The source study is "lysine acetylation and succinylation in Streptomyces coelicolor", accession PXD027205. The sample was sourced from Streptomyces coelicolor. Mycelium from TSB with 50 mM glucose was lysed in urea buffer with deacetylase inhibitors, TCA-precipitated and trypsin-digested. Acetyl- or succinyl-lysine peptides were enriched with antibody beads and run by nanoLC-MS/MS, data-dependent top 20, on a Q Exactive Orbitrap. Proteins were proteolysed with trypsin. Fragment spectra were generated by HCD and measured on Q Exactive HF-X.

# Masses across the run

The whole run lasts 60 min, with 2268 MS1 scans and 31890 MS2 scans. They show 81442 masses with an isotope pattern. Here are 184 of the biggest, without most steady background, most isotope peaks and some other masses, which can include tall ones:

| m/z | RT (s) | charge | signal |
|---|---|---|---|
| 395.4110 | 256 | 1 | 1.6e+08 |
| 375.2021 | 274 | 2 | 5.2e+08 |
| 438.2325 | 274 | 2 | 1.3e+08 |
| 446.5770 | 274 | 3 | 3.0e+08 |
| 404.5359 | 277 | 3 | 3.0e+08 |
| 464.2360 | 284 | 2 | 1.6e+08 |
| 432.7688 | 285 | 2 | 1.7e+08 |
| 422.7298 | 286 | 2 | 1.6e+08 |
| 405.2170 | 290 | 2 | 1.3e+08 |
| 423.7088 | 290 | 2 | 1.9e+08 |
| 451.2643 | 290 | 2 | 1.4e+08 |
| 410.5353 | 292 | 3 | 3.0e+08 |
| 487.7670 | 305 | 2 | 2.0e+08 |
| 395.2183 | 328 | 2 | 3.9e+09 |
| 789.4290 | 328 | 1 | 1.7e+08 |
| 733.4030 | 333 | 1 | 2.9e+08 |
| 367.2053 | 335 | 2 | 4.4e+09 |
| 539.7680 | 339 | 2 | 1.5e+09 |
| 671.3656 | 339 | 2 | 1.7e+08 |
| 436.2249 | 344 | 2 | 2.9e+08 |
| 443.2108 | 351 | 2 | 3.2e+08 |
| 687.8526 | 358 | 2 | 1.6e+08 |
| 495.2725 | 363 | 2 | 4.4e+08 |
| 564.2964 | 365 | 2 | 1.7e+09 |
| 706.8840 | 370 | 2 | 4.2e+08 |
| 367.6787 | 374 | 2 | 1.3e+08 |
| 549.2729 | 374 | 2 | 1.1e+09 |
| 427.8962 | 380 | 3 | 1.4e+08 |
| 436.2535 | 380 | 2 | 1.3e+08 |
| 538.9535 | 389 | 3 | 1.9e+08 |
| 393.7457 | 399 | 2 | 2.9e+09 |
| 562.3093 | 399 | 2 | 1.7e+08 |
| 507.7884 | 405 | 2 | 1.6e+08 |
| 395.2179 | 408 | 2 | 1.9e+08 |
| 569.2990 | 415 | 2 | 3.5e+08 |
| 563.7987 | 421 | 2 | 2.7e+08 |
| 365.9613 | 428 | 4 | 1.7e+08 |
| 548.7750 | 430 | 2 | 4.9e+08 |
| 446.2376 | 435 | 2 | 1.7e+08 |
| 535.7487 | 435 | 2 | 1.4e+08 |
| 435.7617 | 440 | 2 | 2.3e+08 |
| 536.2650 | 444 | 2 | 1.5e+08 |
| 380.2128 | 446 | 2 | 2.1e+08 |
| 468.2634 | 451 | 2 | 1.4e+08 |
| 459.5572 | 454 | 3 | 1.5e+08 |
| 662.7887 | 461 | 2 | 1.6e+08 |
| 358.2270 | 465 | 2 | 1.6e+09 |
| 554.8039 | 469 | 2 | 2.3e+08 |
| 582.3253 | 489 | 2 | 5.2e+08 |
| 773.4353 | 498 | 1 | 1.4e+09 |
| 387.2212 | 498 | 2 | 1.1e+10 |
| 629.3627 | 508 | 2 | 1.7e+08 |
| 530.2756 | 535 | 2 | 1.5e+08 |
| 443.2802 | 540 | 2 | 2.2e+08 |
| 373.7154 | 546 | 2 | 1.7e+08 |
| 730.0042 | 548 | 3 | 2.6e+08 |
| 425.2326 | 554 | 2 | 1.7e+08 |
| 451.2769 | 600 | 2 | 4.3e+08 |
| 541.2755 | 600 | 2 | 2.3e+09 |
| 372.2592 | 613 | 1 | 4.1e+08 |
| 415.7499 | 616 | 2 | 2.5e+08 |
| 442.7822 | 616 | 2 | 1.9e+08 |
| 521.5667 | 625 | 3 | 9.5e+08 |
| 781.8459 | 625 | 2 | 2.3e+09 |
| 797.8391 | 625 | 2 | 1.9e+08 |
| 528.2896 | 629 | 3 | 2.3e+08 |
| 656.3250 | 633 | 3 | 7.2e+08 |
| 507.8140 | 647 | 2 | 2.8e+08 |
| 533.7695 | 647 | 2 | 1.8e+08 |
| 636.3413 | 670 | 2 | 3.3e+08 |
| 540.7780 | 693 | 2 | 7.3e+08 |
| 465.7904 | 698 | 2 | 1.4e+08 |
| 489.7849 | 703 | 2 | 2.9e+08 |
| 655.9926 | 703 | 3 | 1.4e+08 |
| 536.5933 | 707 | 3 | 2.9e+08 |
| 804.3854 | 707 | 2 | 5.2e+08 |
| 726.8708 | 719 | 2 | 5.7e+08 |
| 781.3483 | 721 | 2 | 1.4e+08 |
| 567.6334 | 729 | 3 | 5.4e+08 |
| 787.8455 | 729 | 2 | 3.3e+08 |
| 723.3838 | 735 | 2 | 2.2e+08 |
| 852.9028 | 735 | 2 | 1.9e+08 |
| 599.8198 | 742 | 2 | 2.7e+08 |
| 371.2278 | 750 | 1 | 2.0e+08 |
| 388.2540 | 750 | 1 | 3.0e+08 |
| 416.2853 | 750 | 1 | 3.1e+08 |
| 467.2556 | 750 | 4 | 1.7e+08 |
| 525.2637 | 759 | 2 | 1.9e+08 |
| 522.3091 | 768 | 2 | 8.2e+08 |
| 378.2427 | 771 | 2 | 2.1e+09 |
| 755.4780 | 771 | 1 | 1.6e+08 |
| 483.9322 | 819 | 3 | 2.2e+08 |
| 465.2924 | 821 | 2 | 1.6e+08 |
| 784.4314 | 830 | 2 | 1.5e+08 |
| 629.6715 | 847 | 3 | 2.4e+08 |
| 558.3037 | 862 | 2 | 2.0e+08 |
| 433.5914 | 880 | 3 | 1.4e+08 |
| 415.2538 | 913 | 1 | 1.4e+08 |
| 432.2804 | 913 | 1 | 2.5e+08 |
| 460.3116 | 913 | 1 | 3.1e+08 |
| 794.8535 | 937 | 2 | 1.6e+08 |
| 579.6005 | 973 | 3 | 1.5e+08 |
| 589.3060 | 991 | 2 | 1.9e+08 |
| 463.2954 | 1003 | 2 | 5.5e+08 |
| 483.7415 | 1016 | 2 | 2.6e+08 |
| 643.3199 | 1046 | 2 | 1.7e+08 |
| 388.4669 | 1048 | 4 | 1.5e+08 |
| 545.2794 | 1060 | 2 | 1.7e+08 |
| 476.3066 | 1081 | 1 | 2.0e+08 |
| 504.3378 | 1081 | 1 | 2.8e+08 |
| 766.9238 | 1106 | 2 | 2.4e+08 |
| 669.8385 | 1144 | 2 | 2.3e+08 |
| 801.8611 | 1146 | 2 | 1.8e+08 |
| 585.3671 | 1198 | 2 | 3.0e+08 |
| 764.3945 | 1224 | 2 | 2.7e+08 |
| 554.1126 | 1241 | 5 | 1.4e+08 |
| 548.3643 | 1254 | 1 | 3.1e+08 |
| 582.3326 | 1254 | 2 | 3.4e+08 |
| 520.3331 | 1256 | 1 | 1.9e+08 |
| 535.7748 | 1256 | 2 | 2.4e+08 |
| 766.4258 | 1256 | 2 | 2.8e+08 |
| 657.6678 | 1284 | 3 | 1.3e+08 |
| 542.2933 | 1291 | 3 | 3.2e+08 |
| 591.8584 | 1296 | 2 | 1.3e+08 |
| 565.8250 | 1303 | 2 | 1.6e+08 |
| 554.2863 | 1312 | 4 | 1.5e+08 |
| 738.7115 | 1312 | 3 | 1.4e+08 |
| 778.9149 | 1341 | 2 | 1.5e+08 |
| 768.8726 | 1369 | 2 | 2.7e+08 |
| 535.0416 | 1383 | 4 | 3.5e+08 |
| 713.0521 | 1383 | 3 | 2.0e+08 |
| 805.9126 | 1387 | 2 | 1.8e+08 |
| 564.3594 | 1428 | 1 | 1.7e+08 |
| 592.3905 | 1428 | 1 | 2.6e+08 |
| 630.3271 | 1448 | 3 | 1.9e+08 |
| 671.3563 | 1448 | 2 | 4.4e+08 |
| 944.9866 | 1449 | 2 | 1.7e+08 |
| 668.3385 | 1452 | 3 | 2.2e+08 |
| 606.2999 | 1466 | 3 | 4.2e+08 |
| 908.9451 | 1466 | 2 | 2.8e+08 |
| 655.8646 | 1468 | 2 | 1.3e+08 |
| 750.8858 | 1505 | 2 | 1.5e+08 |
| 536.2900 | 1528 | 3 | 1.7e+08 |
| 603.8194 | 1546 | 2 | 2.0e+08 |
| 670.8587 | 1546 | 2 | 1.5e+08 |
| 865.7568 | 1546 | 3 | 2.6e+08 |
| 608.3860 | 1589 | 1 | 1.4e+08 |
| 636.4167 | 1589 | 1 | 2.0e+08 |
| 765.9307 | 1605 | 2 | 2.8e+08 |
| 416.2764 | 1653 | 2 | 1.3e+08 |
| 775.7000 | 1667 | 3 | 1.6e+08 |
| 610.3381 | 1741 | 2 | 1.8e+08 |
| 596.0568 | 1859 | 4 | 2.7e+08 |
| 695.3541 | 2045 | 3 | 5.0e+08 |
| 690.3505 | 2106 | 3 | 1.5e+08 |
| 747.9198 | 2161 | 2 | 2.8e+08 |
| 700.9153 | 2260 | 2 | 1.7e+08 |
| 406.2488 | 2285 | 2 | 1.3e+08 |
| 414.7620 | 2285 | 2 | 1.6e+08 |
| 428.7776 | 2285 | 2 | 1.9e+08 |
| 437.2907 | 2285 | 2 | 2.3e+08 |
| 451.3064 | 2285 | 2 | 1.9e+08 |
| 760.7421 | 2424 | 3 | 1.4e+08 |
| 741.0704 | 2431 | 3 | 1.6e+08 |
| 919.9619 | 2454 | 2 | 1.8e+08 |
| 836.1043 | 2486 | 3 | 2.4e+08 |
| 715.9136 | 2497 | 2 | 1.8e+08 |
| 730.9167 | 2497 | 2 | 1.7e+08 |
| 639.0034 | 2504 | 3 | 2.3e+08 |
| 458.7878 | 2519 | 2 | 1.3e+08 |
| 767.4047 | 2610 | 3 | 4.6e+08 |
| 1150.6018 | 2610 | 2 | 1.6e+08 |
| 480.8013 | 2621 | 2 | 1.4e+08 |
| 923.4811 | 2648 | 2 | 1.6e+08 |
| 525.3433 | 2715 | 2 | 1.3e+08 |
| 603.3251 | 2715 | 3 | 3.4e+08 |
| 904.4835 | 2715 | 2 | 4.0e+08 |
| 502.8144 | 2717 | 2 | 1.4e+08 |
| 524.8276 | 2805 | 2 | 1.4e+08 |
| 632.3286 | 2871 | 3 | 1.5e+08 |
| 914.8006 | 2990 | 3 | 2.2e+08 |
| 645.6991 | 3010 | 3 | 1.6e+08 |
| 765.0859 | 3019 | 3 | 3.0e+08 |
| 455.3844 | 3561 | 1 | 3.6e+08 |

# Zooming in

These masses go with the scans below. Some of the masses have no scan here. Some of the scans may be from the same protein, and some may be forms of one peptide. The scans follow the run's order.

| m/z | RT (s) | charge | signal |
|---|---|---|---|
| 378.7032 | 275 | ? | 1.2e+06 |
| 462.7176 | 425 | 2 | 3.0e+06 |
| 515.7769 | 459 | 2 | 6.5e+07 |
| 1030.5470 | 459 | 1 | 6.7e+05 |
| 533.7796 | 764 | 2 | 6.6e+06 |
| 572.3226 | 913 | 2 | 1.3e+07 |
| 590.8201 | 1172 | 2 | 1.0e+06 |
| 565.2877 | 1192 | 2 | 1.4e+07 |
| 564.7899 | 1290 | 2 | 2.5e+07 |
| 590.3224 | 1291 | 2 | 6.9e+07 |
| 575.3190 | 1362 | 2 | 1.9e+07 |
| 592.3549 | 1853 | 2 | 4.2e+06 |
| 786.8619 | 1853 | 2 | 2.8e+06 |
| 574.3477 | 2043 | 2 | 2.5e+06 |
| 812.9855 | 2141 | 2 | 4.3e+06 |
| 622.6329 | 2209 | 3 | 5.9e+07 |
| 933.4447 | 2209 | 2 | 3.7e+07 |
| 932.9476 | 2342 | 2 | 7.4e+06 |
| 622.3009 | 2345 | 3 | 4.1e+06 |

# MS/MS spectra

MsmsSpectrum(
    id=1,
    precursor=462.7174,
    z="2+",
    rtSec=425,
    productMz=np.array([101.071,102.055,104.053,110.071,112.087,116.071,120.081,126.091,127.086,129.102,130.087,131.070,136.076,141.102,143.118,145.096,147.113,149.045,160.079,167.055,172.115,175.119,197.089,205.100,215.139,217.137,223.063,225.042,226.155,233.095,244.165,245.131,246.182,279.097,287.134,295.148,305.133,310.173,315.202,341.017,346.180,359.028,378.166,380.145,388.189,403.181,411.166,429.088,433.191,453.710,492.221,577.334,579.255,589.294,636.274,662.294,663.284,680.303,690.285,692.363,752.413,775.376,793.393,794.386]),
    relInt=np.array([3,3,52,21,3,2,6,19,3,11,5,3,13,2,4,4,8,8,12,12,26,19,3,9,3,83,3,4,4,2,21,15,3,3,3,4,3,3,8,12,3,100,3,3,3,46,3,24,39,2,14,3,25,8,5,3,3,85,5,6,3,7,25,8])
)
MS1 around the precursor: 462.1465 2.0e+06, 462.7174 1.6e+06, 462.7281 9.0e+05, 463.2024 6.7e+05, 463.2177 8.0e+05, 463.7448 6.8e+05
Likeliest peptide: MLTSGMER (98%)
Source protein: Small ribosomal subunit protein uS3 (rpsC, Q9L0D4)
Fragment matches: 175.119 -> y1; 492.221 -> y4; 579.255 -> y5; 680.303 -> y6; 793.393 -> y7; 245.131 -> b2; 346.180 -> b3; 287.134 -> y2-NH3; 662.294 -> y6-H2O; 775.376 -> y7-H2O; 388.189 -> y7-H2O++; 217.137 -> a2; 453.710 -> prec-H2O++; 215.139 -> internal LT; 102.055 -> immonium E; 104.053 -> immonium M; 112.087 -> immonium R-NH3

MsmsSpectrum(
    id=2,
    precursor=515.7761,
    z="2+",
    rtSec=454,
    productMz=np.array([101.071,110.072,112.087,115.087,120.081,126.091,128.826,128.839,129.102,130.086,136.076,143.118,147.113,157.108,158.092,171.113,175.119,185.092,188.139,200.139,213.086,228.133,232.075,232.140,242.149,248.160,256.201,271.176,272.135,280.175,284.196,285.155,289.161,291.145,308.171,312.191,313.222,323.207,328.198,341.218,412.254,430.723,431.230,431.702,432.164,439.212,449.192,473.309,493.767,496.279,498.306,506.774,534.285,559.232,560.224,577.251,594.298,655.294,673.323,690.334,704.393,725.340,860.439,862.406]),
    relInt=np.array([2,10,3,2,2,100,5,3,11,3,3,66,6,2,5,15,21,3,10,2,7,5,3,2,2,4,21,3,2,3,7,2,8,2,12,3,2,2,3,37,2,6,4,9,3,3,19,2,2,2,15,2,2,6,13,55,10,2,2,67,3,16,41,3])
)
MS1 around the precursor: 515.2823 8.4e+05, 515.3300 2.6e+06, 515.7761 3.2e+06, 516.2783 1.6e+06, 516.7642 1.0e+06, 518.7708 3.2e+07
Likeliest peptide: GIK(ac)IQC(cam)GGR (99%)
Source protein: Small ribosomal subunit protein uS3 (rpsC, Q9L0D4)
Fragment matches: 175.119 -> y1; 232.140 -> y2; 289.161 -> y3; 449.192 -> y4; 577.251 -> y5; 690.334 -> y6; 860.439 -> y7; 430.723 -> y7++; 171.113 -> b2; 341.218 -> b3; 157.108 -> y1-H2O; 158.092 -> y1-NH3; 272.135 -> y3-NH3; 432.164 -> y4-NH3; 560.224 -> y5-NH3; 323.207 -> b3-H2O; 143.118 -> a2; 313.222 -> a3; 506.774 -> prec-H2O++; 242.149 -> internal IQ; 256.201 -> internal IK(ac)-CO; 284.196 -> internal IK(ac); 412.254 -> internal K(ac)IQ; 101.071 -> immonium Q; 112.087 -> immonium R-NH3; 126.091 -> immonium K(ac)-NH3

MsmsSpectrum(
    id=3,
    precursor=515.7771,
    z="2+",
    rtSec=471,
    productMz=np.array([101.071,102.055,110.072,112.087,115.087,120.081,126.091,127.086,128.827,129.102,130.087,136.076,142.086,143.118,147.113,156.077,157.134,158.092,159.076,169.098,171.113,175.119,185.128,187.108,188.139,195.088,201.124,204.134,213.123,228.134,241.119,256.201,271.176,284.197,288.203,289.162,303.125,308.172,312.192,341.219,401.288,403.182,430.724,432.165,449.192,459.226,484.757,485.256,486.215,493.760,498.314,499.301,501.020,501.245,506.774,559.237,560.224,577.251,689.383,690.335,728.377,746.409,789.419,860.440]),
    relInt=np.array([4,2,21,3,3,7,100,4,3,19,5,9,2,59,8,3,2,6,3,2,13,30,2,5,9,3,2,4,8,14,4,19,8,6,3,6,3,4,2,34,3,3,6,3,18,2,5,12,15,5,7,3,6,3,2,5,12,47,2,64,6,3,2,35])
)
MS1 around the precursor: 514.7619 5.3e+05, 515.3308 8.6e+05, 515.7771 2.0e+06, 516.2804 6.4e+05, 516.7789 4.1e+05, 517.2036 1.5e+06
Same precursor as scan 2 and at about the same time. Recurring here: that scan's b3, y1, y3, y4, y5, y6, y7 and y7++.
Likeliest peptide: GIK(ac)IQC(cam)GGR (99%)
Source protein: Small ribosomal subunit protein uS3 (rpsC, Q9L0D4)
Fragment matches: 175.119 -> y1; 289.162 -> y3; 449.192 -> y4; 577.251 -> y5; 690.335 -> y6; 860.440 -> y7; 430.724 -> y7++; 171.113 -> b2; 341.219 -> b3; 158.092 -> y1-NH3; 432.165 -> y4-NH3; 560.224 -> y5-NH3; 143.118 -> a2; 506.774 -> prec-H2O++; 256.201 -> internal IK(ac)-CO; 284.197 -> internal IK(ac); 101.071 -> immonium Q; 112.087 -> immonium R-NH3; 126.091 -> immonium K(ac)-NH3

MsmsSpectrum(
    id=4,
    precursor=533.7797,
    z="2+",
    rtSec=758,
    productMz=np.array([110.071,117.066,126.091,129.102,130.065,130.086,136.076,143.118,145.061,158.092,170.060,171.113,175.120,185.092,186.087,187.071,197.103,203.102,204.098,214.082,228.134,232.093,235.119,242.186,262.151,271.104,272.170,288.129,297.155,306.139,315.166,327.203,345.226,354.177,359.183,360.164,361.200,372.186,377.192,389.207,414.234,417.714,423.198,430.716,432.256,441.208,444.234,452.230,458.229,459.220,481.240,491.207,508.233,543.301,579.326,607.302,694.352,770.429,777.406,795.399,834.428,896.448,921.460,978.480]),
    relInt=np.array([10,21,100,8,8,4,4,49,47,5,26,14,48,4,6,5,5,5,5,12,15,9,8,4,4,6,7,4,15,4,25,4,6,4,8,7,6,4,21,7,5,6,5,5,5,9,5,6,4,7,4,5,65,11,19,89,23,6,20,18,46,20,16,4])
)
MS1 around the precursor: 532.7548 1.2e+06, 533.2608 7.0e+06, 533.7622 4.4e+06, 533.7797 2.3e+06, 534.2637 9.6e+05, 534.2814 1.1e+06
Likeliest peptide: GITTDFK(ac)SR (99%)
Source protein: Small ribosomal subunit protein uS3 (rpsC, Q9L0D4)
Fragment matches: 175.120 -> y1; 262.151 -> y2; 432.256 -> y3; 579.326 -> y4; 694.352 -> y5; 795.399 -> y6; 896.448 -> y7; 171.113 -> b2; 158.092 -> y1-NH3; 143.118 -> a2; 126.091 -> immonium K(ac)-NH3

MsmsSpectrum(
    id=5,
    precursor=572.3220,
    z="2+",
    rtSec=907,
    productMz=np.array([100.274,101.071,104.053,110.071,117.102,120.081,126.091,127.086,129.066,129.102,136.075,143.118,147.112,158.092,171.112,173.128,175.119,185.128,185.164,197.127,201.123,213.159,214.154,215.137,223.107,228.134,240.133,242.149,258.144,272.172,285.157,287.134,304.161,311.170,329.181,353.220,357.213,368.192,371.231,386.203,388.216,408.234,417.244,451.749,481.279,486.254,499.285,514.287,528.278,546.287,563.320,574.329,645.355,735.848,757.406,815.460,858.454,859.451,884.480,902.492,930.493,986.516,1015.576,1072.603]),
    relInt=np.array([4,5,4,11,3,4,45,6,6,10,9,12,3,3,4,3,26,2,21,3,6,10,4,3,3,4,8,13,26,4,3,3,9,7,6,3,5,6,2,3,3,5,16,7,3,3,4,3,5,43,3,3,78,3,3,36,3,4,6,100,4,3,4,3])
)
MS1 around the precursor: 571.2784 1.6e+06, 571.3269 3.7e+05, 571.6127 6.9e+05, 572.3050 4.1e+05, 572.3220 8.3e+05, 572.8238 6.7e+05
Likeliest peptide: AGISK(ac)VEIER (99%)
Source protein: Small ribosomal subunit protein uS3 (rpsC, Q9L0D4)
Fragment matches: 175.119 -> y1; 304.161 -> y2; 417.244 -> y3; 546.287 -> y4; 645.355 -> y5; 815.460 -> y6; 408.234 -> y6++; 902.492 -> y7; 451.749 -> y7++; 1015.576 -> y8; 1072.603 -> y9; 129.066 -> b2; 242.149 -> b3; 329.181 -> b4; 499.285 -> b5; 158.092 -> y1-NH3; 287.134 -> y2-NH3; 528.278 -> y4-H2O; 884.480 -> y7-H2O; 311.170 -> b4-H2O; 481.279 -> b5-H2O; 101.071 -> a2; 214.154 -> a3; 563.320 -> prec-H2O++; 171.112 -> internal GI; 173.128 -> internal IS-CO; 201.123 -> internal IS; 240.133 -> internal SK(ac)-H2O; 258.144 -> internal SK(ac); 353.220 -> internal ISK(ac)-H2O; 357.213 -> internal SK(ac)V; 371.231 -> internal ISK(ac); 486.254 -> internal SK(ac)VE; 126.091 -> immonium K(ac)-NH3; 143.118 -> immonium K(ac)

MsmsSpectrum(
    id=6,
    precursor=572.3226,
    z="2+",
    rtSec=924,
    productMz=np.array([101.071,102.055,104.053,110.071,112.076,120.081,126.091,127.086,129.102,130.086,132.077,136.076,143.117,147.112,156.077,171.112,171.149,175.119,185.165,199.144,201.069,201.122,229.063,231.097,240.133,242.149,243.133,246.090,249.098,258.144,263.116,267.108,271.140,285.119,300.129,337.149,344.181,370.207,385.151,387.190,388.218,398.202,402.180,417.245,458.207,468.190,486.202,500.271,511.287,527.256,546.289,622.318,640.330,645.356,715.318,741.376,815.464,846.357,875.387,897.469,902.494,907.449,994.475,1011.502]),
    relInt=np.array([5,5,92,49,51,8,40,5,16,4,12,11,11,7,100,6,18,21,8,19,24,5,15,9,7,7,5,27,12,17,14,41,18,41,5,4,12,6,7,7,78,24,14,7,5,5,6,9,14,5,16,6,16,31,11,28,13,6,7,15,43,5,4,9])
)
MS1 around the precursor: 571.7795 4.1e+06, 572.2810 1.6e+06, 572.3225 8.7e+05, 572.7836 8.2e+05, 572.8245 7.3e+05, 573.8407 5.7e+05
Same precursor as scan 5 and at about the same time. Shared peaks include that scan's b3, y1, y3, y4, y5, y6 and y7.
Likeliest peptide: AGISK(ac)VEIER (90%)
Source protein: Small ribosomal subunit protein uS3 (rpsC, Q9L0D4)
Fragment matches: 175.119 -> y1; 417.245 -> y3; 546.289 -> y4; 645.356 -> y5; 815.464 -> y6; 902.494 -> y7; 242.149 -> b3; 101.071 -> a2; 102.055 -> immonium E; 126.091 -> immonium K(ac)-NH3; 143.117 -> immonium K(ac)

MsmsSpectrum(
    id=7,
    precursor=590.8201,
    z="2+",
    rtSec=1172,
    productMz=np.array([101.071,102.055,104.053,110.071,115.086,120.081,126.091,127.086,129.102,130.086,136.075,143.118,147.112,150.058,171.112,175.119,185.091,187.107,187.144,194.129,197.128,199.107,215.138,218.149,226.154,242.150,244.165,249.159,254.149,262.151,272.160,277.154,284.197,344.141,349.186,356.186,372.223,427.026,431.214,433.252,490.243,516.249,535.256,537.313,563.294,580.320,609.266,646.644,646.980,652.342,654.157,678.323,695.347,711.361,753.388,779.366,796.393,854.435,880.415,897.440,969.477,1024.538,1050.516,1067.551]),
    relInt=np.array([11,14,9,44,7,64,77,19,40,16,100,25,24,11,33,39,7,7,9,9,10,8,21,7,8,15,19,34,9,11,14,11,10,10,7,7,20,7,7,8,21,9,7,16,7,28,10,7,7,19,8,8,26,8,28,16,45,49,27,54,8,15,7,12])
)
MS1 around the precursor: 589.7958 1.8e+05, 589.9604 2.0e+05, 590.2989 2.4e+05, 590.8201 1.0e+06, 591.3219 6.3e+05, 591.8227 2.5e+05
Likeliest peptide: LGITTDFK(carb)SR (90%)
Source protein: Small ribosomal subunit protein uS3 (rpsC, Q9L0D4)
Fragment matches: 175.119 -> y1; 262.151 -> y2; 433.252 -> y3; 580.320 -> y4; 695.347 -> y5; 796.393 -> y6; 897.440 -> y7; 1067.551 -> y9; 171.112 -> b2; 284.197 -> b3; 563.294 -> y4-NH3; 678.323 -> y5-NH3; 779.366 -> y6-NH3; 880.415 -> y7-NH3; 1050.516 -> y9-NH3; 143.118 -> a2; 254.149 -> internal GIT-H2O; 272.160 -> internal GIT; 431.214 -> internal ITTD; 120.081 -> immonium F

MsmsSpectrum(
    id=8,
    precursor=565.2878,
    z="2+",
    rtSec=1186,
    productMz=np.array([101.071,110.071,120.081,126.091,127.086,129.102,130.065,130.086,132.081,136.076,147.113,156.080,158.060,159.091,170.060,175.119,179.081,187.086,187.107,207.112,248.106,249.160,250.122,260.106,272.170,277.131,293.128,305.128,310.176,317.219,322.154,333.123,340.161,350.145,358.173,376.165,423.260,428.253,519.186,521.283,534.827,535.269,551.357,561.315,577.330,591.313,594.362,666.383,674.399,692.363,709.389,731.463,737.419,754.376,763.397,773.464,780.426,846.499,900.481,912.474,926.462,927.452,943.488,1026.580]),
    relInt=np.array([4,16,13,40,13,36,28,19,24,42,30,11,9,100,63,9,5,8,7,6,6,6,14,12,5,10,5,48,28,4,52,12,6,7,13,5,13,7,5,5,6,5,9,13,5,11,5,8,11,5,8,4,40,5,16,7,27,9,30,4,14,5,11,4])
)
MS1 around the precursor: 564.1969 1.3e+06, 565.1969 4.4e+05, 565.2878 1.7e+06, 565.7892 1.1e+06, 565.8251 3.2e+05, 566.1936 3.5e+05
Likeliest peptide: WYADK(carb)LYK (90%)
Source protein: Small ribosomal subunit protein uS3 (rpsC, Q9L0D4)
Fragment matches: 147.113 -> y1; 310.176 -> y2; 423.260 -> y3; 594.362 -> y4; 709.389 -> y5; 780.426 -> y6; 943.488 -> y7; 129.102 -> y1-H2O; 130.086 -> y1-NH3; 577.330 -> y4-NH3; 692.363 -> y5-NH3; 763.397 -> y6-NH3; 926.462 -> y7-NH3; 322.154 -> a2; 358.173 -> internal ADK(carb); 136.076 -> immonium Y; 159.091 -> immonium W

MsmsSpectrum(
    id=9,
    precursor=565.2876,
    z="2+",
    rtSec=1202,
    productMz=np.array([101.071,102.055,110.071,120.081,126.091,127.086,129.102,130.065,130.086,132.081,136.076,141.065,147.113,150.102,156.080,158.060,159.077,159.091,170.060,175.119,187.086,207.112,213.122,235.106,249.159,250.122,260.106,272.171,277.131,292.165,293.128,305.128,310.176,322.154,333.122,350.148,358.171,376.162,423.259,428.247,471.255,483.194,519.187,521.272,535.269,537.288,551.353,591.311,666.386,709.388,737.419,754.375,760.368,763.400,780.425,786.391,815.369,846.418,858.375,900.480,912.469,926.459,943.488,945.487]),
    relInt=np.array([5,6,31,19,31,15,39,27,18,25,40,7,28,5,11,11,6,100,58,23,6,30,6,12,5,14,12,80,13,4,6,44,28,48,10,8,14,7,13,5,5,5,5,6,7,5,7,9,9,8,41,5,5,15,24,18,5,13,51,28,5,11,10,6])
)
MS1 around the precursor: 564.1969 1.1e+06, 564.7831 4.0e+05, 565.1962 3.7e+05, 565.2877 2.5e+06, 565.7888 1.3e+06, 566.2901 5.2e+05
Same precursor as scan 8 and at about the same time. Recurring here: scan 8's y1, y2, y3, y5, y6 and y7.
Likeliest peptide: WYADK(carb)LYK (85%) / something else (15%)
Source protein: Small ribosomal subunit protein uS3 (rpsC, Q9L0D4)
Fragment matches: 147.113 -> y1; 310.176 -> y2; 423.259 -> y3; 709.388 -> y5; 780.425 -> y6; 943.488 -> y7; 350.148 -> b2; 129.102 -> y1-H2O; 130.086 -> y1-NH3; 292.165 -> y2-H2O; 763.400 -> y6-NH3; 926.459 -> y7-NH3; 322.154 -> a2; 358.171 -> internal ADK(carb); 471.255 -> internal ADK(carb)L; 136.076 -> immonium Y; 159.091 -> immonium W

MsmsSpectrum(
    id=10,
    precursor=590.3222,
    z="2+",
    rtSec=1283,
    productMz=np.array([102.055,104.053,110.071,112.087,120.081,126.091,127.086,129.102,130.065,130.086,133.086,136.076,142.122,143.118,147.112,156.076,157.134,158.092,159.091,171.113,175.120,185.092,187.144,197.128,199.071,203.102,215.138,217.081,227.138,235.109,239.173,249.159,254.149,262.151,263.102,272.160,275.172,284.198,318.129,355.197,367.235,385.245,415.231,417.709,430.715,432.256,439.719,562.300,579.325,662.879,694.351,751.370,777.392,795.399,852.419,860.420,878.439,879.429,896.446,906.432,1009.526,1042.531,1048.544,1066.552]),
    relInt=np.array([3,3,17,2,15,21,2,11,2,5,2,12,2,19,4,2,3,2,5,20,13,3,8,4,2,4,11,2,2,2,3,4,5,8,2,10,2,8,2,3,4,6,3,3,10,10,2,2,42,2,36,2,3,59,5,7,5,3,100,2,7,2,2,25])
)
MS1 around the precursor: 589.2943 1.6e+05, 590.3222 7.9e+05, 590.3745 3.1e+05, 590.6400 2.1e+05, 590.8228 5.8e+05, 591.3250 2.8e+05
Compared with scan 4, this peptide measures about 113.08 Da heavier. The peaks in common include that scan's y1, y2, y3, y4, y5, y6 and y7. Shifted by that mass: that scan's b2 to 284.198 (b3 here).
Likeliest peptide: LGITTDFK(ac)SR (99%)
Source protein: Small ribosomal subunit protein uS3 (rpsC, Q9L0D4)
Fragment matches: 175.120 -> y1; 262.151 -> y2; 432.256 -> y3; 579.325 -> y4; 694.351 -> y5; 795.399 -> y6; 896.446 -> y7; 1009.526 -> y8; 1066.552 -> y9; 171.113 -> b2; 284.198 -> b3; 385.245 -> b4; 158.092 -> y1-NH3; 415.231 -> y3-NH3; 562.300 -> y4-NH3; 777.392 -> y6-H2O; 878.439 -> y7-H2O; 439.719 -> y7-H2O++; 1048.544 -> y9-H2O; 367.235 -> b4-H2O; 143.118 -> a2; 185.092 -> internal TT-H2O; 187.144 -> internal IT-CO; 197.128 -> internal IT-H2O; 199.071 -> internal TD-H2O; 203.102 -> internal TT; 215.138 -> internal IT; 217.081 -> internal TD; 235.109 -> internal DF-CO; 254.149 -> internal GIT-H2O; 263.102 -> internal DF; 272.160 -> internal GIT; 318.129 -> internal TTD; 112.087 -> immonium R-NH3; 120.081 -> immonium F; 126.091 -> immonium K(ac)-NH3

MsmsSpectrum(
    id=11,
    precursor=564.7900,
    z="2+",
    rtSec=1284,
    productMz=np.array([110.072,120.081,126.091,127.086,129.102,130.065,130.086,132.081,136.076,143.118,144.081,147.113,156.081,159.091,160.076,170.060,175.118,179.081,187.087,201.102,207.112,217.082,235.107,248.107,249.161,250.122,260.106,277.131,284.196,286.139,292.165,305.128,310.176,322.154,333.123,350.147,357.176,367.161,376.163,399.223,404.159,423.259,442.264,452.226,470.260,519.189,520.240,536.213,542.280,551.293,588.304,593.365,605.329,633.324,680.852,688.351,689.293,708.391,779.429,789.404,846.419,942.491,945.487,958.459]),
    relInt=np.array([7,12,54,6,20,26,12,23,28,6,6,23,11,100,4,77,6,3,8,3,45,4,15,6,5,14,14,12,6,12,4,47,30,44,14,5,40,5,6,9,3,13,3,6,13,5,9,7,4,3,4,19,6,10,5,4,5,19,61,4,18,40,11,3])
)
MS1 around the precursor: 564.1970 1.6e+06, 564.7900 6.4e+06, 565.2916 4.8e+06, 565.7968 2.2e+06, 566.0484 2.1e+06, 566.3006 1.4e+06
Against scan 9, this peptide measures about 1.00 Da lighter. Recurring here: scan 9's b2, y1, y2 and y3. Moved by the same mass: that scan's y5 to 708.391, y6 to 779.429, y7 to 942.491.
Likeliest peptide: WYADK(ac)LYK (99%)
Source protein: Small ribosomal subunit protein uS3 (rpsC, Q9L0D4)
Fragment matches: 147.113 -> y1; 310.176 -> y2; 423.259 -> y3; 593.365 -> y4; 708.391 -> y5; 779.429 -> y6; 942.491 -> y7; 350.147 -> b2; 536.213 -> b4; 129.102 -> y1-H2O; 130.086 -> y1-NH3; 292.165 -> y2-H2O; 689.293 -> b5-NH3; 322.154 -> a2; 357.176 -> internal ADK(ac); 399.223 -> internal DK(ac)L; 470.260 -> internal ADK(ac)L; 520.240 -> internal YADK(ac); 126.091 -> immonium K(ac)-NH3; 136.076 -> immonium Y; 143.118 -> immonium K(ac); 159.091 -> immonium W

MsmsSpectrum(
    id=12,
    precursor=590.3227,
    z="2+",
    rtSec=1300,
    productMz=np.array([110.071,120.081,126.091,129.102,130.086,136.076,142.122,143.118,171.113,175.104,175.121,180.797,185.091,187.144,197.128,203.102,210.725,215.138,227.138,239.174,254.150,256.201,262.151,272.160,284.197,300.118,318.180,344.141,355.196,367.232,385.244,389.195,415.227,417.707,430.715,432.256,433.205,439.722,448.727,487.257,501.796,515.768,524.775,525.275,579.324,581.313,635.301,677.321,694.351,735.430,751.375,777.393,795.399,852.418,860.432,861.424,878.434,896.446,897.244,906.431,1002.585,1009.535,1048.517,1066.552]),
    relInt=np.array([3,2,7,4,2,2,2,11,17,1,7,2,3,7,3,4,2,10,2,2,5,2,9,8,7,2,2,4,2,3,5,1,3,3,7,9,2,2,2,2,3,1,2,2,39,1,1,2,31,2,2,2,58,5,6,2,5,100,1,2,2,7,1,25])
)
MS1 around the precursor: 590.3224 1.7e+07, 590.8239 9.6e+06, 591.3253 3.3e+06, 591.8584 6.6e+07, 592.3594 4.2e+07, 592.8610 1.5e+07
The same precursor as scan 10 and at about the same time. Recurring here: scan 10's y2, y3, y4, y5, y6, y7, y8 and y9.
Likeliest peptide: LGITTDFK(ac)SR (99%)
Source protein: Small ribosomal subunit protein uS3 (rpsC, Q9L0D4)
Fragment matches: 175.121 -> y1; 262.151 -> y2; 432.256 -> y3; 579.324 -> y4; 694.351 -> y5; 795.399 -> y6; 896.446 -> y7; 448.727 -> y7++; 1009.535 -> y8; 1066.552 -> y9; 171.113 -> b2; 284.197 -> b3; 385.244 -> b4; 415.227 -> y3-NH3; 677.321 -> y5-NH3; 777.393 -> y6-H2O; 389.195 -> y6-H2O++; 878.434 -> y7-H2O; 439.722 -> y7-H2O++; 524.775 -> y9-H2O++; 367.232 -> b4-H2O; 143.118 -> a2; 256.201 -> a3; 581.313 -> prec-H2O++; 185.091 -> internal TT-H2O; 187.144 -> internal IT-CO; 197.128 -> internal IT-H2O; 203.102 -> internal TT; 215.138 -> internal IT; 254.150 -> internal GIT-H2O; 272.160 -> internal GIT; 318.180 -> internal FK(ac); 433.205 -> internal DFK(ac); 120.081 -> immonium F; 126.091 -> immonium K(ac)-NH3; 525.275 -> y9-H2O++ isotope

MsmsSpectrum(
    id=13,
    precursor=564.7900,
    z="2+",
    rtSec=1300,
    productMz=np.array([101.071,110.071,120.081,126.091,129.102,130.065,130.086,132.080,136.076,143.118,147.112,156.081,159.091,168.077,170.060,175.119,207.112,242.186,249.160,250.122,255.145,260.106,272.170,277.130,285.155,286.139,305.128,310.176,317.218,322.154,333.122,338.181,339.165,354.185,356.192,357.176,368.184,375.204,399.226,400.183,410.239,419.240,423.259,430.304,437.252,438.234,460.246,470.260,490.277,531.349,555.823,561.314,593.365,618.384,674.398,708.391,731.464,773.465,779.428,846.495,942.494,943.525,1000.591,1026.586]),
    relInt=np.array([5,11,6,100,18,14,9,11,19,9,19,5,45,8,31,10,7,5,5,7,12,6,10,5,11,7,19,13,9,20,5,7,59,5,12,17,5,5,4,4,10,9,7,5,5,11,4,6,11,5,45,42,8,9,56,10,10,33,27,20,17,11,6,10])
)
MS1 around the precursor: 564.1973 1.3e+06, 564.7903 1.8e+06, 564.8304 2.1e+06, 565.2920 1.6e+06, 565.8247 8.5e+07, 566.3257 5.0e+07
Same precursor as scan 11 and at about the same time. The peaks in common include that scan's y1, y2, y3, y4, y5, y6 and y7.
Likeliest peptide: WYADK(ac)LYK (99%)
Source protein: Small ribosomal subunit protein uS3 (rpsC, Q9L0D4)
Fragment matches: 147.112 -> y1; 310.176 -> y2; 423.259 -> y3; 593.365 -> y4; 708.391 -> y5; 779.428 -> y6; 942.494 -> y7; 129.102 -> y1-H2O; 130.086 -> y1-NH3; 322.154 -> a2; 357.176 -> internal ADK(ac); 399.226 -> internal DK(ac)L; 470.260 -> internal ADK(ac)L; 126.091 -> immonium K(ac)-NH3; 136.076 -> immonium Y; 143.118 -> immonium K(ac); 159.091 -> immonium W

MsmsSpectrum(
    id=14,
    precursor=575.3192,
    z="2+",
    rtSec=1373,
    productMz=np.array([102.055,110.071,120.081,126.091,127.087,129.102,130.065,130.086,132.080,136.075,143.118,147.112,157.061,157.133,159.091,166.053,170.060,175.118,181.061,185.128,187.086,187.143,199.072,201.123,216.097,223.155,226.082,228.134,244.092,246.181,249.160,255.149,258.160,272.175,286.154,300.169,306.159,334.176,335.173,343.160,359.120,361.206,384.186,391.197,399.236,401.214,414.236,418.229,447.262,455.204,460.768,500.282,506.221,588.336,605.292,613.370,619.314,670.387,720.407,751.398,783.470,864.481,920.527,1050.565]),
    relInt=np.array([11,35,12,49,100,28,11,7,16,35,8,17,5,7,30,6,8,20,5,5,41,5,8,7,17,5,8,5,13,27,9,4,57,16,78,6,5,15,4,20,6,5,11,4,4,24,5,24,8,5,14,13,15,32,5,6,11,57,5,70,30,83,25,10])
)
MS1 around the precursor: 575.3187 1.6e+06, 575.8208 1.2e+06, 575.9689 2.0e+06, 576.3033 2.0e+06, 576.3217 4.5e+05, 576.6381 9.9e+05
Likeliest peptide: VWIYK(ac)GDVK (99%)
Source protein: Small ribosomal subunit protein uS3 (rpsC, Q9L0D4)
Fragment matches: 147.112 -> y1; 246.181 -> y2; 361.206 -> y3; 418.229 -> y4; 588.336 -> y5; 751.398 -> y6; 864.481 -> y7; 1050.565 -> y8; 286.154 -> b2; 399.236 -> b3; 129.102 -> y1-H2O; 130.086 -> y1-NH3; 258.160 -> a2; 343.160 -> internal K(ac)GD; 391.197 -> internal YK(ac)G; 447.262 -> internal IYK(ac); 506.221 -> internal YK(ac)GD; 126.091 -> immonium K(ac)-NH3; 136.075 -> immonium Y; 143.118 -> immonium K(ac); 159.091 -> immonium W

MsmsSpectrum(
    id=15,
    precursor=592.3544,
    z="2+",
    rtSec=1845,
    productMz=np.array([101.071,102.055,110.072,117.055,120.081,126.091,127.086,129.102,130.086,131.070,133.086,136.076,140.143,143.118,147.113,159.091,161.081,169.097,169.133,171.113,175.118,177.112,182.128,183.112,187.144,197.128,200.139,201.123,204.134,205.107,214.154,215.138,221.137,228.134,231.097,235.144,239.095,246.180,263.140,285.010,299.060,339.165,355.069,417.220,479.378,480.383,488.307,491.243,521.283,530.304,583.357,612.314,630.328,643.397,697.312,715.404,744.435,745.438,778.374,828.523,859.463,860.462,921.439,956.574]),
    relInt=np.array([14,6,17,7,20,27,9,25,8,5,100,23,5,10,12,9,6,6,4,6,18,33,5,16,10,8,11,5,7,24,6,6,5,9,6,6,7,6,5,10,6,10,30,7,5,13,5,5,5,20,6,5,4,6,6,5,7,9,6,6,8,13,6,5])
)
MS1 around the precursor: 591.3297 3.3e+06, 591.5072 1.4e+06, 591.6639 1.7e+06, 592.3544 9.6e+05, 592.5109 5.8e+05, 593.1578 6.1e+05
Likeliest peptide: QVQLNILEVK (75%) / something else (25%)
Source protein: Small ribosomal subunit protein uS3 (rpsC, Q9L0D4), if the peptide is right
Fragment matches: 147.113 -> y1; 246.180 -> y2; 488.307 -> y4; 828.523 -> y7; 956.574 -> y8; 228.134 -> b2; 129.102 -> y1-H2O; 130.086 -> y1-NH3; 339.165 -> b3-NH3; 101.071 -> a1; 200.139 -> a2; 102.055 -> immonium E

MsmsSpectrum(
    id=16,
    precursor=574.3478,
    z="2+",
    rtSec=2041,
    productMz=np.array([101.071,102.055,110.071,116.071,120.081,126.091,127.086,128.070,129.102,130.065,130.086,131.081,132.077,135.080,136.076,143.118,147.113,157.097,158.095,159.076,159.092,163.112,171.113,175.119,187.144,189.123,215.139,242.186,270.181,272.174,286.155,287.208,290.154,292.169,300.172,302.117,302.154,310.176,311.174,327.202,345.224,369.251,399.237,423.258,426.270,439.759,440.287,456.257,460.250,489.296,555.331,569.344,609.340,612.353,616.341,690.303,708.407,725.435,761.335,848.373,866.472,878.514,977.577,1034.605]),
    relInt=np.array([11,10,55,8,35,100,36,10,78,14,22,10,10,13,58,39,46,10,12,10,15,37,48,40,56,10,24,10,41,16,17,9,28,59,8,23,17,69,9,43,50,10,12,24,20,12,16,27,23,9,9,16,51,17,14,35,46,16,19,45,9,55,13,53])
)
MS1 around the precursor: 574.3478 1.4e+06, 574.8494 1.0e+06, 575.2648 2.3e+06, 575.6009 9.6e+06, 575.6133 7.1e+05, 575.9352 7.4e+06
Likeliest peptide: IGVK(ac)VWIYK (99%)
Source protein: Small ribosomal subunit protein uS3 (rpsC, Q9L0D4)
Fragment matches: 147.113 -> y1; 310.176 -> y2; 423.258 -> y3; 609.340 -> y4; 708.407 -> y5; 878.514 -> y6; 439.759 -> y6++; 977.577 -> y7; 489.296 -> y7++; 1034.605 -> y8; 171.113 -> b2; 270.181 -> b3; 440.287 -> b4; 725.435 -> b6; 129.102 -> y1-H2O; 130.086 -> y1-NH3; 143.118 -> a2; 242.186 -> a3; 327.202 -> internal GVK(ac); 369.251 -> internal VK(ac)V; 399.237 -> internal VWI; 426.270 -> internal GVK(ac)V; 456.257 -> internal K(ac)VW; 555.331 -> internal VK(ac)VW; 569.344 -> internal K(ac)VWI; 126.091 -> immonium K(ac)-NH3; 136.076 -> immonium Y; 159.092 -> immonium W

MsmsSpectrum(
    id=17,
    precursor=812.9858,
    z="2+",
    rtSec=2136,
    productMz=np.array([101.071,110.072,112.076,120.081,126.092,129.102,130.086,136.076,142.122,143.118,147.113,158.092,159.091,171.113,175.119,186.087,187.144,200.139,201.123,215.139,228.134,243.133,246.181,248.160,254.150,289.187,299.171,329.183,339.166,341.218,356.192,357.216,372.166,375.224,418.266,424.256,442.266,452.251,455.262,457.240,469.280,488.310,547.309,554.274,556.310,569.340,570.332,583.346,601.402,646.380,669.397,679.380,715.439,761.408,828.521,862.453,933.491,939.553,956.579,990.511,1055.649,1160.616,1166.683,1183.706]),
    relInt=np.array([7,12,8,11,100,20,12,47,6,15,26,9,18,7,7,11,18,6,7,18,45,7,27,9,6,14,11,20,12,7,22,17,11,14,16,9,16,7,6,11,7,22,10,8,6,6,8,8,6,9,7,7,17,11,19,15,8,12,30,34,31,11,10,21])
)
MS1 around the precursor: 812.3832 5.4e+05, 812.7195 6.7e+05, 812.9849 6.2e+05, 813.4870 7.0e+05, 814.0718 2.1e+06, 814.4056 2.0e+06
Likeliest peptide: LTGK(ac)QVQLNILEVK (99%)
Source protein: Small ribosomal subunit protein uS3 (rpsC, Q9L0D4)
Fragment matches: 147.113 -> y1; 246.181 -> y2; 375.224 -> y3; 488.310 -> y4; 601.402 -> y5; 715.439 -> y6; 828.521 -> y7; 956.579 -> y8; 1055.649 -> y9; 1183.706 -> y10; 215.139 -> b2; 442.266 -> b4; 570.332 -> b5; 669.397 -> b6; 569.340 -> b10++; 129.102 -> y1-H2O; 130.086 -> y1-NH3; 357.216 -> y3-H2O; 939.553 -> y8-NH3; 1166.683 -> y10-NH3; 583.346 -> y10-H2O++; 254.150 -> b3-H2O; 424.256 -> b4-H2O; 187.144 -> a2; 329.183 -> internal TGK(ac); 341.218 -> internal VQL; 356.192 -> internal GK(ac)Q; 455.262 -> internal GK(ac)QV; 457.240 -> internal TGK(ac)Q; 469.280 -> internal QVQL; 101.071 -> immonium Q; 126.092 -> immonium K(ac)-NH3; 143.118 -> immonium K(ac)

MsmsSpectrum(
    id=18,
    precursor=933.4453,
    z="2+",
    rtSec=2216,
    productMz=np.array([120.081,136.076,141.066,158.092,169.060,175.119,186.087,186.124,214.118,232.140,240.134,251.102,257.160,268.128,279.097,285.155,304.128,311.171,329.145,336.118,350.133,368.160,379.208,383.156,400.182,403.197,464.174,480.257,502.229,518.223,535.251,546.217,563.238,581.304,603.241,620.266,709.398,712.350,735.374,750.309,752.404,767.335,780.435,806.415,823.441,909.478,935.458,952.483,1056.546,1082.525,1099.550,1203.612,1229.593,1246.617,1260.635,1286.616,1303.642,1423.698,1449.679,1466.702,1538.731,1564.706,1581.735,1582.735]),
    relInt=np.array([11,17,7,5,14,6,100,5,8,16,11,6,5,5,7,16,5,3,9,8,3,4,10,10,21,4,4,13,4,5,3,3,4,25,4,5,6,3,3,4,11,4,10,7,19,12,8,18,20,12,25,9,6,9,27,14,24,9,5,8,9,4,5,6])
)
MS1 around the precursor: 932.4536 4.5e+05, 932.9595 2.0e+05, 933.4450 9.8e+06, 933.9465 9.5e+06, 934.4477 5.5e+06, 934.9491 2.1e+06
Likeliest peptide: ANVDYGFFEAK(carb)TTFGR (90%)
Source protein: Small ribosomal subunit protein uS3 (rpsC, Q9L0D4)
Fragment matches: 175.119 -> y1; 232.140 -> y2; 379.208 -> y3; 480.257 -> y4; 581.304 -> y5; 752.404 -> y6; 823.441 -> y7; 952.483 -> y8; 1099.550 -> y9; 1246.617 -> y10; 1303.642 -> y11; 1466.702 -> y12; 1581.735 -> y13; 186.087 -> b2; 285.155 -> b3; 400.182 -> b4; 620.266 -> b6; 767.335 -> b7; 735.374 -> y6-NH3; 806.415 -> y7-NH3; 935.458 -> y8-NH3; 1082.525 -> y9-NH3; 1229.593 -> y10-NH3; 1286.616 -> y11-NH3; 1449.679 -> y12-NH3; 1564.706 -> y13-NH3; 169.060 -> b2-NH3; 268.128 -> b3-NH3; 383.156 -> b4-NH3; 546.217 -> b5-NH3; 603.241 -> b6-NH3; 750.309 -> b7-NH3; 158.092 -> a2; 257.160 -> a3; 186.124 -> internal NV-CO; 214.118 -> internal NV; 251.102 -> internal DY-CO; 279.097 -> internal DY; 329.145 -> internal NVD; 336.118 -> internal DYG; 368.160 -> internal YGF; 120.081 -> immonium F; 136.076 -> immonium Y; 1582.735 -> y13 isotope

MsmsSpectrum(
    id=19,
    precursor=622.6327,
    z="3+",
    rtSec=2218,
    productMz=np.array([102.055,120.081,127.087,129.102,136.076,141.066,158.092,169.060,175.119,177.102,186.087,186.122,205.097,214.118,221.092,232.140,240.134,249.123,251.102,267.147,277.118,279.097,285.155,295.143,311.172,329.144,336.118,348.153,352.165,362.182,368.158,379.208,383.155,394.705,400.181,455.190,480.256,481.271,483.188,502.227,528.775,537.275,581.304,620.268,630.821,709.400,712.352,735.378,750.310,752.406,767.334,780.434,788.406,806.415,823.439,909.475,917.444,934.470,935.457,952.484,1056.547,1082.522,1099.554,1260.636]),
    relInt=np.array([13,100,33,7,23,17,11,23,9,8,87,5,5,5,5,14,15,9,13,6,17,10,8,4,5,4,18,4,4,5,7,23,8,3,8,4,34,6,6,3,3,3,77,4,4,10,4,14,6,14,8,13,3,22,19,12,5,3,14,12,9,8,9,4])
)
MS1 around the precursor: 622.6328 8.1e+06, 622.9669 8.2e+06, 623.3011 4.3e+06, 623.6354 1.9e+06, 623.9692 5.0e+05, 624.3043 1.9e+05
Same neutral mass as scan 18, at another charge and at about the same time. Shared peaks include that scan's y2, y3, y4, y5, y6, y7, y8 and y9.
Likeliest peptide: ANVDYGFFEAK(carb)TTFGR (90%)
Source protein: Small ribosomal subunit protein uS3 (rpsC, Q9L0D4)
Fragment matches: 175.119 -> y1; 232.140 -> y2; 379.208 -> y3; 480.256 -> y4; 581.304 -> y5; 752.406 -> y6; 823.439 -> y7; 952.484 -> y8; 1099.554 -> y9; 186.087 -> b2; 285.155 -> b3; 400.181 -> b4; 620.268 -> b6; 767.334 -> b7; 362.182 -> y3-NH3; 735.378 -> y6-NH3; 806.415 -> y7-NH3; 934.470 -> y8-H2O; 935.457 -> y8-NH3; 1082.522 -> y9-NH3; 169.060 -> b2-NH3; 267.147 -> b3-H2O; 383.155 -> b4-NH3; 750.310 -> b7-NH3; 158.092 -> a2; 177.102 -> internal GF-CO; 186.122 -> internal NV-CO; 205.097 -> internal GF; 214.118 -> internal NV; 221.092 -> internal YG; 249.123 -> internal TF; 251.102 -> internal DY-CO; 277.118 -> internal FE; 279.097 -> internal DY; 295.143 -> internal FF; 329.144 -> internal NVD; 336.118 -> internal DYG; 348.153 -> internal FEA; 352.165 -> internal GFF; 368.158 -> internal YGF; 483.188 -> internal DYGF; 102.055 -> immonium E; 120.081 -> immonium F; 136.076 -> immonium Y

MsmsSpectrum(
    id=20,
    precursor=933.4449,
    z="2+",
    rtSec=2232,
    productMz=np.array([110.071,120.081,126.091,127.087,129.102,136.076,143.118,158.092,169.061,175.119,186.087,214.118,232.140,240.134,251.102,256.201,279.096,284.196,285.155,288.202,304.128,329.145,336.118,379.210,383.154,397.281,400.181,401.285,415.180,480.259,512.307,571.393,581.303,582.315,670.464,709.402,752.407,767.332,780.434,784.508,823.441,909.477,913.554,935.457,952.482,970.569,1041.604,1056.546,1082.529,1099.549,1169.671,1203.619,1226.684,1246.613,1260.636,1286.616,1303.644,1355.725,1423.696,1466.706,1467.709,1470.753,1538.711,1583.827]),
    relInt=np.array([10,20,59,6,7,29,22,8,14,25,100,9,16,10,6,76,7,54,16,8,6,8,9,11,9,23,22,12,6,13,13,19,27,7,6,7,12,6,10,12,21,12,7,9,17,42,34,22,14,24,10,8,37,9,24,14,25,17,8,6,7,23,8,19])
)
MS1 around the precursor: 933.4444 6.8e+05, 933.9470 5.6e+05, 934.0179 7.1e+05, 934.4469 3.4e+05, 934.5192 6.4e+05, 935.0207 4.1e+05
Same precursor as scan 18 and at about the same time. Recurring here: that scan's y5, y6, y7, y8, y9, y10, y11 and y12.
Likeliest peptide: ANVDYGFFEAK(carb)TTFGR (90%)
Source protein: Small ribosomal subunit protein uS3 (rpsC, Q9L0D4)
Fragment matches: 175.119 -> y1; 232.140 -> y2; 379.210 -> y3; 480.259 -> y4; 581.303 -> y5; 752.407 -> y6; 823.441 -> y7; 952.482 -> y8; 1099.549 -> y9; 1246.613 -> y10; 1303.644 -> y11; 1466.706 -> y12; 186.087 -> b2; 285.155 -> b3; 400.181 -> b4; 767.332 -> b7; 935.457 -> y8-NH3; 1082.529 -> y9-NH3; 1286.616 -> y11-NH3; 169.061 -> b2-NH3; 383.154 -> b4-NH3; 158.092 -> a2; 214.118 -> internal NV; 251.102 -> internal DY-CO; 279.096 -> internal DY; 329.145 -> internal NVD; 336.118 -> internal DYG; 120.081 -> immonium F; 136.076 -> immonium Y; 1467.709 -> y12 isotope

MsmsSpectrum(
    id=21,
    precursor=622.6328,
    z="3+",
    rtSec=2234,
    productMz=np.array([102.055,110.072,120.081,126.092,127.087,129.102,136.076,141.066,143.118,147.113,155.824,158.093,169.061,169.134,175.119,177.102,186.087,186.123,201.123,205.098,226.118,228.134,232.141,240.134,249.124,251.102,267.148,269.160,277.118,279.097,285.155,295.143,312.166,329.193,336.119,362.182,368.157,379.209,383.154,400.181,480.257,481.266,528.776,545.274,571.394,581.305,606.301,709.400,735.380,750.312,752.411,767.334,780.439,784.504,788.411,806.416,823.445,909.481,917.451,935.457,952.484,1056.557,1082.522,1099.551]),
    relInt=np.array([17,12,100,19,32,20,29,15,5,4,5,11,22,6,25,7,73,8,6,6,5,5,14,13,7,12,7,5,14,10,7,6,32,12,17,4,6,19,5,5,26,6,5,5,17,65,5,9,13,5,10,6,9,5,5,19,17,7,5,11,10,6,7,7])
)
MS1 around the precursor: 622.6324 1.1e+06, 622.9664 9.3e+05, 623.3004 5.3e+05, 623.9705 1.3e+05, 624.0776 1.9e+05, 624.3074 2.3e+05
The same precursor as scan 19 and at about the same time. The peaks in common include scan 19's y2, y3, y4, y5, y6, y7, y8 and y9.
Likeliest peptide: ANVDYGFFEAK(carb)TTFGR (90%)
Source protein: Small ribosomal subunit protein uS3 (rpsC, Q9L0D4)
Fragment matches: 175.119 -> y1; 232.141 -> y2; 379.209 -> y3; 480.257 -> y4; 581.305 -> y5; 752.411 -> y6; 823.445 -> y7; 952.484 -> y8; 1099.551 -> y9; 186.087 -> b2; 285.155 -> b3; 400.181 -> b4; 767.334 -> b7; 362.182 -> y3-NH3; 735.380 -> y6-NH3; 806.416 -> y7-NH3; 935.457 -> y8-NH3; 1082.522 -> y9-NH3; 169.061 -> b2-NH3; 267.148 -> b3-H2O; 383.154 -> b4-NH3; 750.312 -> b7-NH3; 158.093 -> a2; 177.102 -> internal GF-CO; 205.098 -> internal GF; 249.124 -> internal TF; 251.102 -> internal DY-CO; 277.118 -> internal FE; 279.097 -> internal DY; 295.143 -> internal FF; 336.119 -> internal DYG; 102.055 -> immonium E; 120.081 -> immonium F; 136.076 -> immonium Y

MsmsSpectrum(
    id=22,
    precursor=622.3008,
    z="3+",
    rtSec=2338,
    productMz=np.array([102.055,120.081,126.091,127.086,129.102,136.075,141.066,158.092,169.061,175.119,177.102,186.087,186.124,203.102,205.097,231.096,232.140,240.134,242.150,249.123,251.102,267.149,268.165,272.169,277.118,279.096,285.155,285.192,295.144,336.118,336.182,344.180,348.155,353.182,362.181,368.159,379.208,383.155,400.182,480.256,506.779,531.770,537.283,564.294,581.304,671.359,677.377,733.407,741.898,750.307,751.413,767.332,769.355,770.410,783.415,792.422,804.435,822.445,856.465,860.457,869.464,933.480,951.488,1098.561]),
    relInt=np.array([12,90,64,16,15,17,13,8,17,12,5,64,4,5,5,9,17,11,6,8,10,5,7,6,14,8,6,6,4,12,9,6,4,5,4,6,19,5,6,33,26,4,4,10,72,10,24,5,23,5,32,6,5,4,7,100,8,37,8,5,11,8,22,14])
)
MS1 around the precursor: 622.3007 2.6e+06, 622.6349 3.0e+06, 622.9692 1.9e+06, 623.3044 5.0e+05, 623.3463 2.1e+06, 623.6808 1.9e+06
Against scan 20, this peptide measures about 0.99 Da lighter. Recurring here: scan 20's b3, b4, b7, y1, y2, y3, y4 and y5. Shifted by that mass: scan 20's y6 to 751.413, y7 to 822.445, y8 to 951.488, y9 to 1098.561.
Likeliest peptide: ANVDYGFFEAK(ac)TTFGR (99%)
Source protein: Small ribosomal subunit protein uS3 (rpsC, Q9L0D4)
Fragment matches: 175.119 -> y1; 232.140 -> y2; 379.208 -> y3; 480.256 -> y4; 581.304 -> y5; 751.413 -> y6; 822.445 -> y7; 951.488 -> y8; 1098.561 -> y9; 186.087 -> b2; 285.155 -> b3; 400.182 -> b4; 767.332 -> b7; 362.181 -> y3-NH3; 804.435 -> y7-H2O; 933.480 -> y8-H2O; 169.061 -> b2-NH3; 383.155 -> b4-NH3; 750.307 -> b7-NH3; 158.092 -> a2; 177.102 -> internal GF-CO; 203.102 -> internal TT; 205.097 -> internal GF; 242.150 -> internal AK(ac); 249.123 -> internal TF; 251.102 -> internal DY-CO; 267.149 -> internal FF-CO; 277.118 -> internal FE; 279.096 -> internal DY; 295.144 -> internal FF; 336.118 -> internal DYG; 348.155 -> internal FEA; 368.159 -> internal YGF; 102.055 -> immonium E; 120.081 -> immonium F; 126.091 -> immonium K(ac)-NH3; 136.075 -> immonium Y

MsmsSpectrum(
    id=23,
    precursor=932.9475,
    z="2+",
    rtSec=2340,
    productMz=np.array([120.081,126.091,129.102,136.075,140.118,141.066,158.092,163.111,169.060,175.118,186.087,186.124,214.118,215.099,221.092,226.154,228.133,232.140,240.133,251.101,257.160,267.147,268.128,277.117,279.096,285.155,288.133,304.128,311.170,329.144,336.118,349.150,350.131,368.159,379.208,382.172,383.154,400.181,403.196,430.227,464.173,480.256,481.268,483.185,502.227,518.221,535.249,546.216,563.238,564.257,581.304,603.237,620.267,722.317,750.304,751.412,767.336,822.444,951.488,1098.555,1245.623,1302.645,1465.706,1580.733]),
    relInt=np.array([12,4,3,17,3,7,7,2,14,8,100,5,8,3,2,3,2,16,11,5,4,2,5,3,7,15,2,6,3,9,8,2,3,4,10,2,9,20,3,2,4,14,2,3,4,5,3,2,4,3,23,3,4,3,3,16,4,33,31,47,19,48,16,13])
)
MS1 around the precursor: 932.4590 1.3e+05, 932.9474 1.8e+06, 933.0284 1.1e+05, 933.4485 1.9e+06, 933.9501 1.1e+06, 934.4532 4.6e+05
The same neutral mass as scan 22, at another charge and at about the same time. Shared peaks include scan 22's y2, y3, y4, y5, y6, y7, y8 and y9.
Likeliest peptide: ANVDYGFFEAK(ac)TTFGR (98%)
Source protein: Small ribosomal subunit protein uS3 (rpsC, Q9L0D4)
Fragment matches: 175.118 -> y1; 232.140 -> y2; 379.208 -> y3; 480.256 -> y4; 581.304 -> y5; 751.412 -> y6; 822.444 -> y7; 951.488 -> y8; 1098.555 -> y9; 1245.623 -> y10; 1302.645 -> y11; 1465.706 -> y12; 1580.733 -> y13; 186.087 -> b2; 285.155 -> b3; 400.181 -> b4; 620.267 -> b6; 767.336 -> b7; 169.060 -> b2-NH3; 267.147 -> b3-H2O; 268.128 -> b3-NH3; 382.172 -> b4-H2O; 383.154 -> b4-NH3; 546.216 -> b5-NH3; 603.237 -> b6-NH3; 750.304 -> b7-NH3; 158.092 -> a2; 257.160 -> a3; 186.124 -> internal NV-CO; 214.118 -> internal NV; 221.092 -> internal YG; 251.101 -> internal DY-CO; 277.117 -> internal FE; 279.096 -> internal DY; 329.144 -> internal NVD; 336.118 -> internal DYG; 368.159 -> internal YGF; 483.185 -> internal DYGF; 120.081 -> immonium F; 126.091 -> immonium K(ac)-NH3; 136.075 -> immonium Y

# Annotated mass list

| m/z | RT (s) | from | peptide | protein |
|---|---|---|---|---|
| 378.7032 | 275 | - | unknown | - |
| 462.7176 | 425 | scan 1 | MLTSGMER | rpsC |
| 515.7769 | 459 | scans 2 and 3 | GIK(ac)IQC(cam)GGR | rpsC |
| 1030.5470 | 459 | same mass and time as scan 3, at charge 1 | GIK(ac)IQC(cam)GGR | rpsC |
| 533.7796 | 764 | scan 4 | GITTDFK(ac)SR | rpsC |
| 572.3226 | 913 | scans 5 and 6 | AGISK(ac)VEIER | rpsC |
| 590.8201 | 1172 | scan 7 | LGITTDFK(carb)SR | rpsC |
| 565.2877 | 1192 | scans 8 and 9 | WYADK(carb)LYK | rpsC |
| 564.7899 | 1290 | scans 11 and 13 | WYADK(ac)LYK | rpsC |
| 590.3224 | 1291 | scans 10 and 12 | LGITTDFK(ac)SR | rpsC |
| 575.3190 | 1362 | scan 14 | VWIYK(ac)GDVK | rpsC |
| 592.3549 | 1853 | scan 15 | QVQLNILEVK (uncertain) | rpsC, if the peptide is right |
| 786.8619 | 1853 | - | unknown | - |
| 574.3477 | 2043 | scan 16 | IGVK(ac)VWIYK | rpsC |
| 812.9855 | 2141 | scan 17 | LTGK(ac)QVQLNILEVK | rpsC |
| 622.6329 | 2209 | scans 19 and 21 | ANVDYGFFEAK(carb)TTFGR | rpsC |
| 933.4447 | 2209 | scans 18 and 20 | ANVDYGFFEAK(carb)TTFGR | rpsC |
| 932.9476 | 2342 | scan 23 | ANVDYGFFEAK(ac)TTFGR | rpsC |
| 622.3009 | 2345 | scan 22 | ANVDYGFFEAK(ac)TTFGR | rpsC |

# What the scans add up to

- Scans 1, 2, 3, 4, 5, 6, 7, 8, 9, 10, 11, 12, 13, 14, 16, 17, 18, 19, 20, 21, 22 and 23: 10 peptides of Small ribosomal subunit protein uS3 (rpsC, Q9L0D4). These scans cover residues 12-29, 41-58, 93-106, 147-155 and 179-207 of its 277 residues. Scan 15 may belong here too.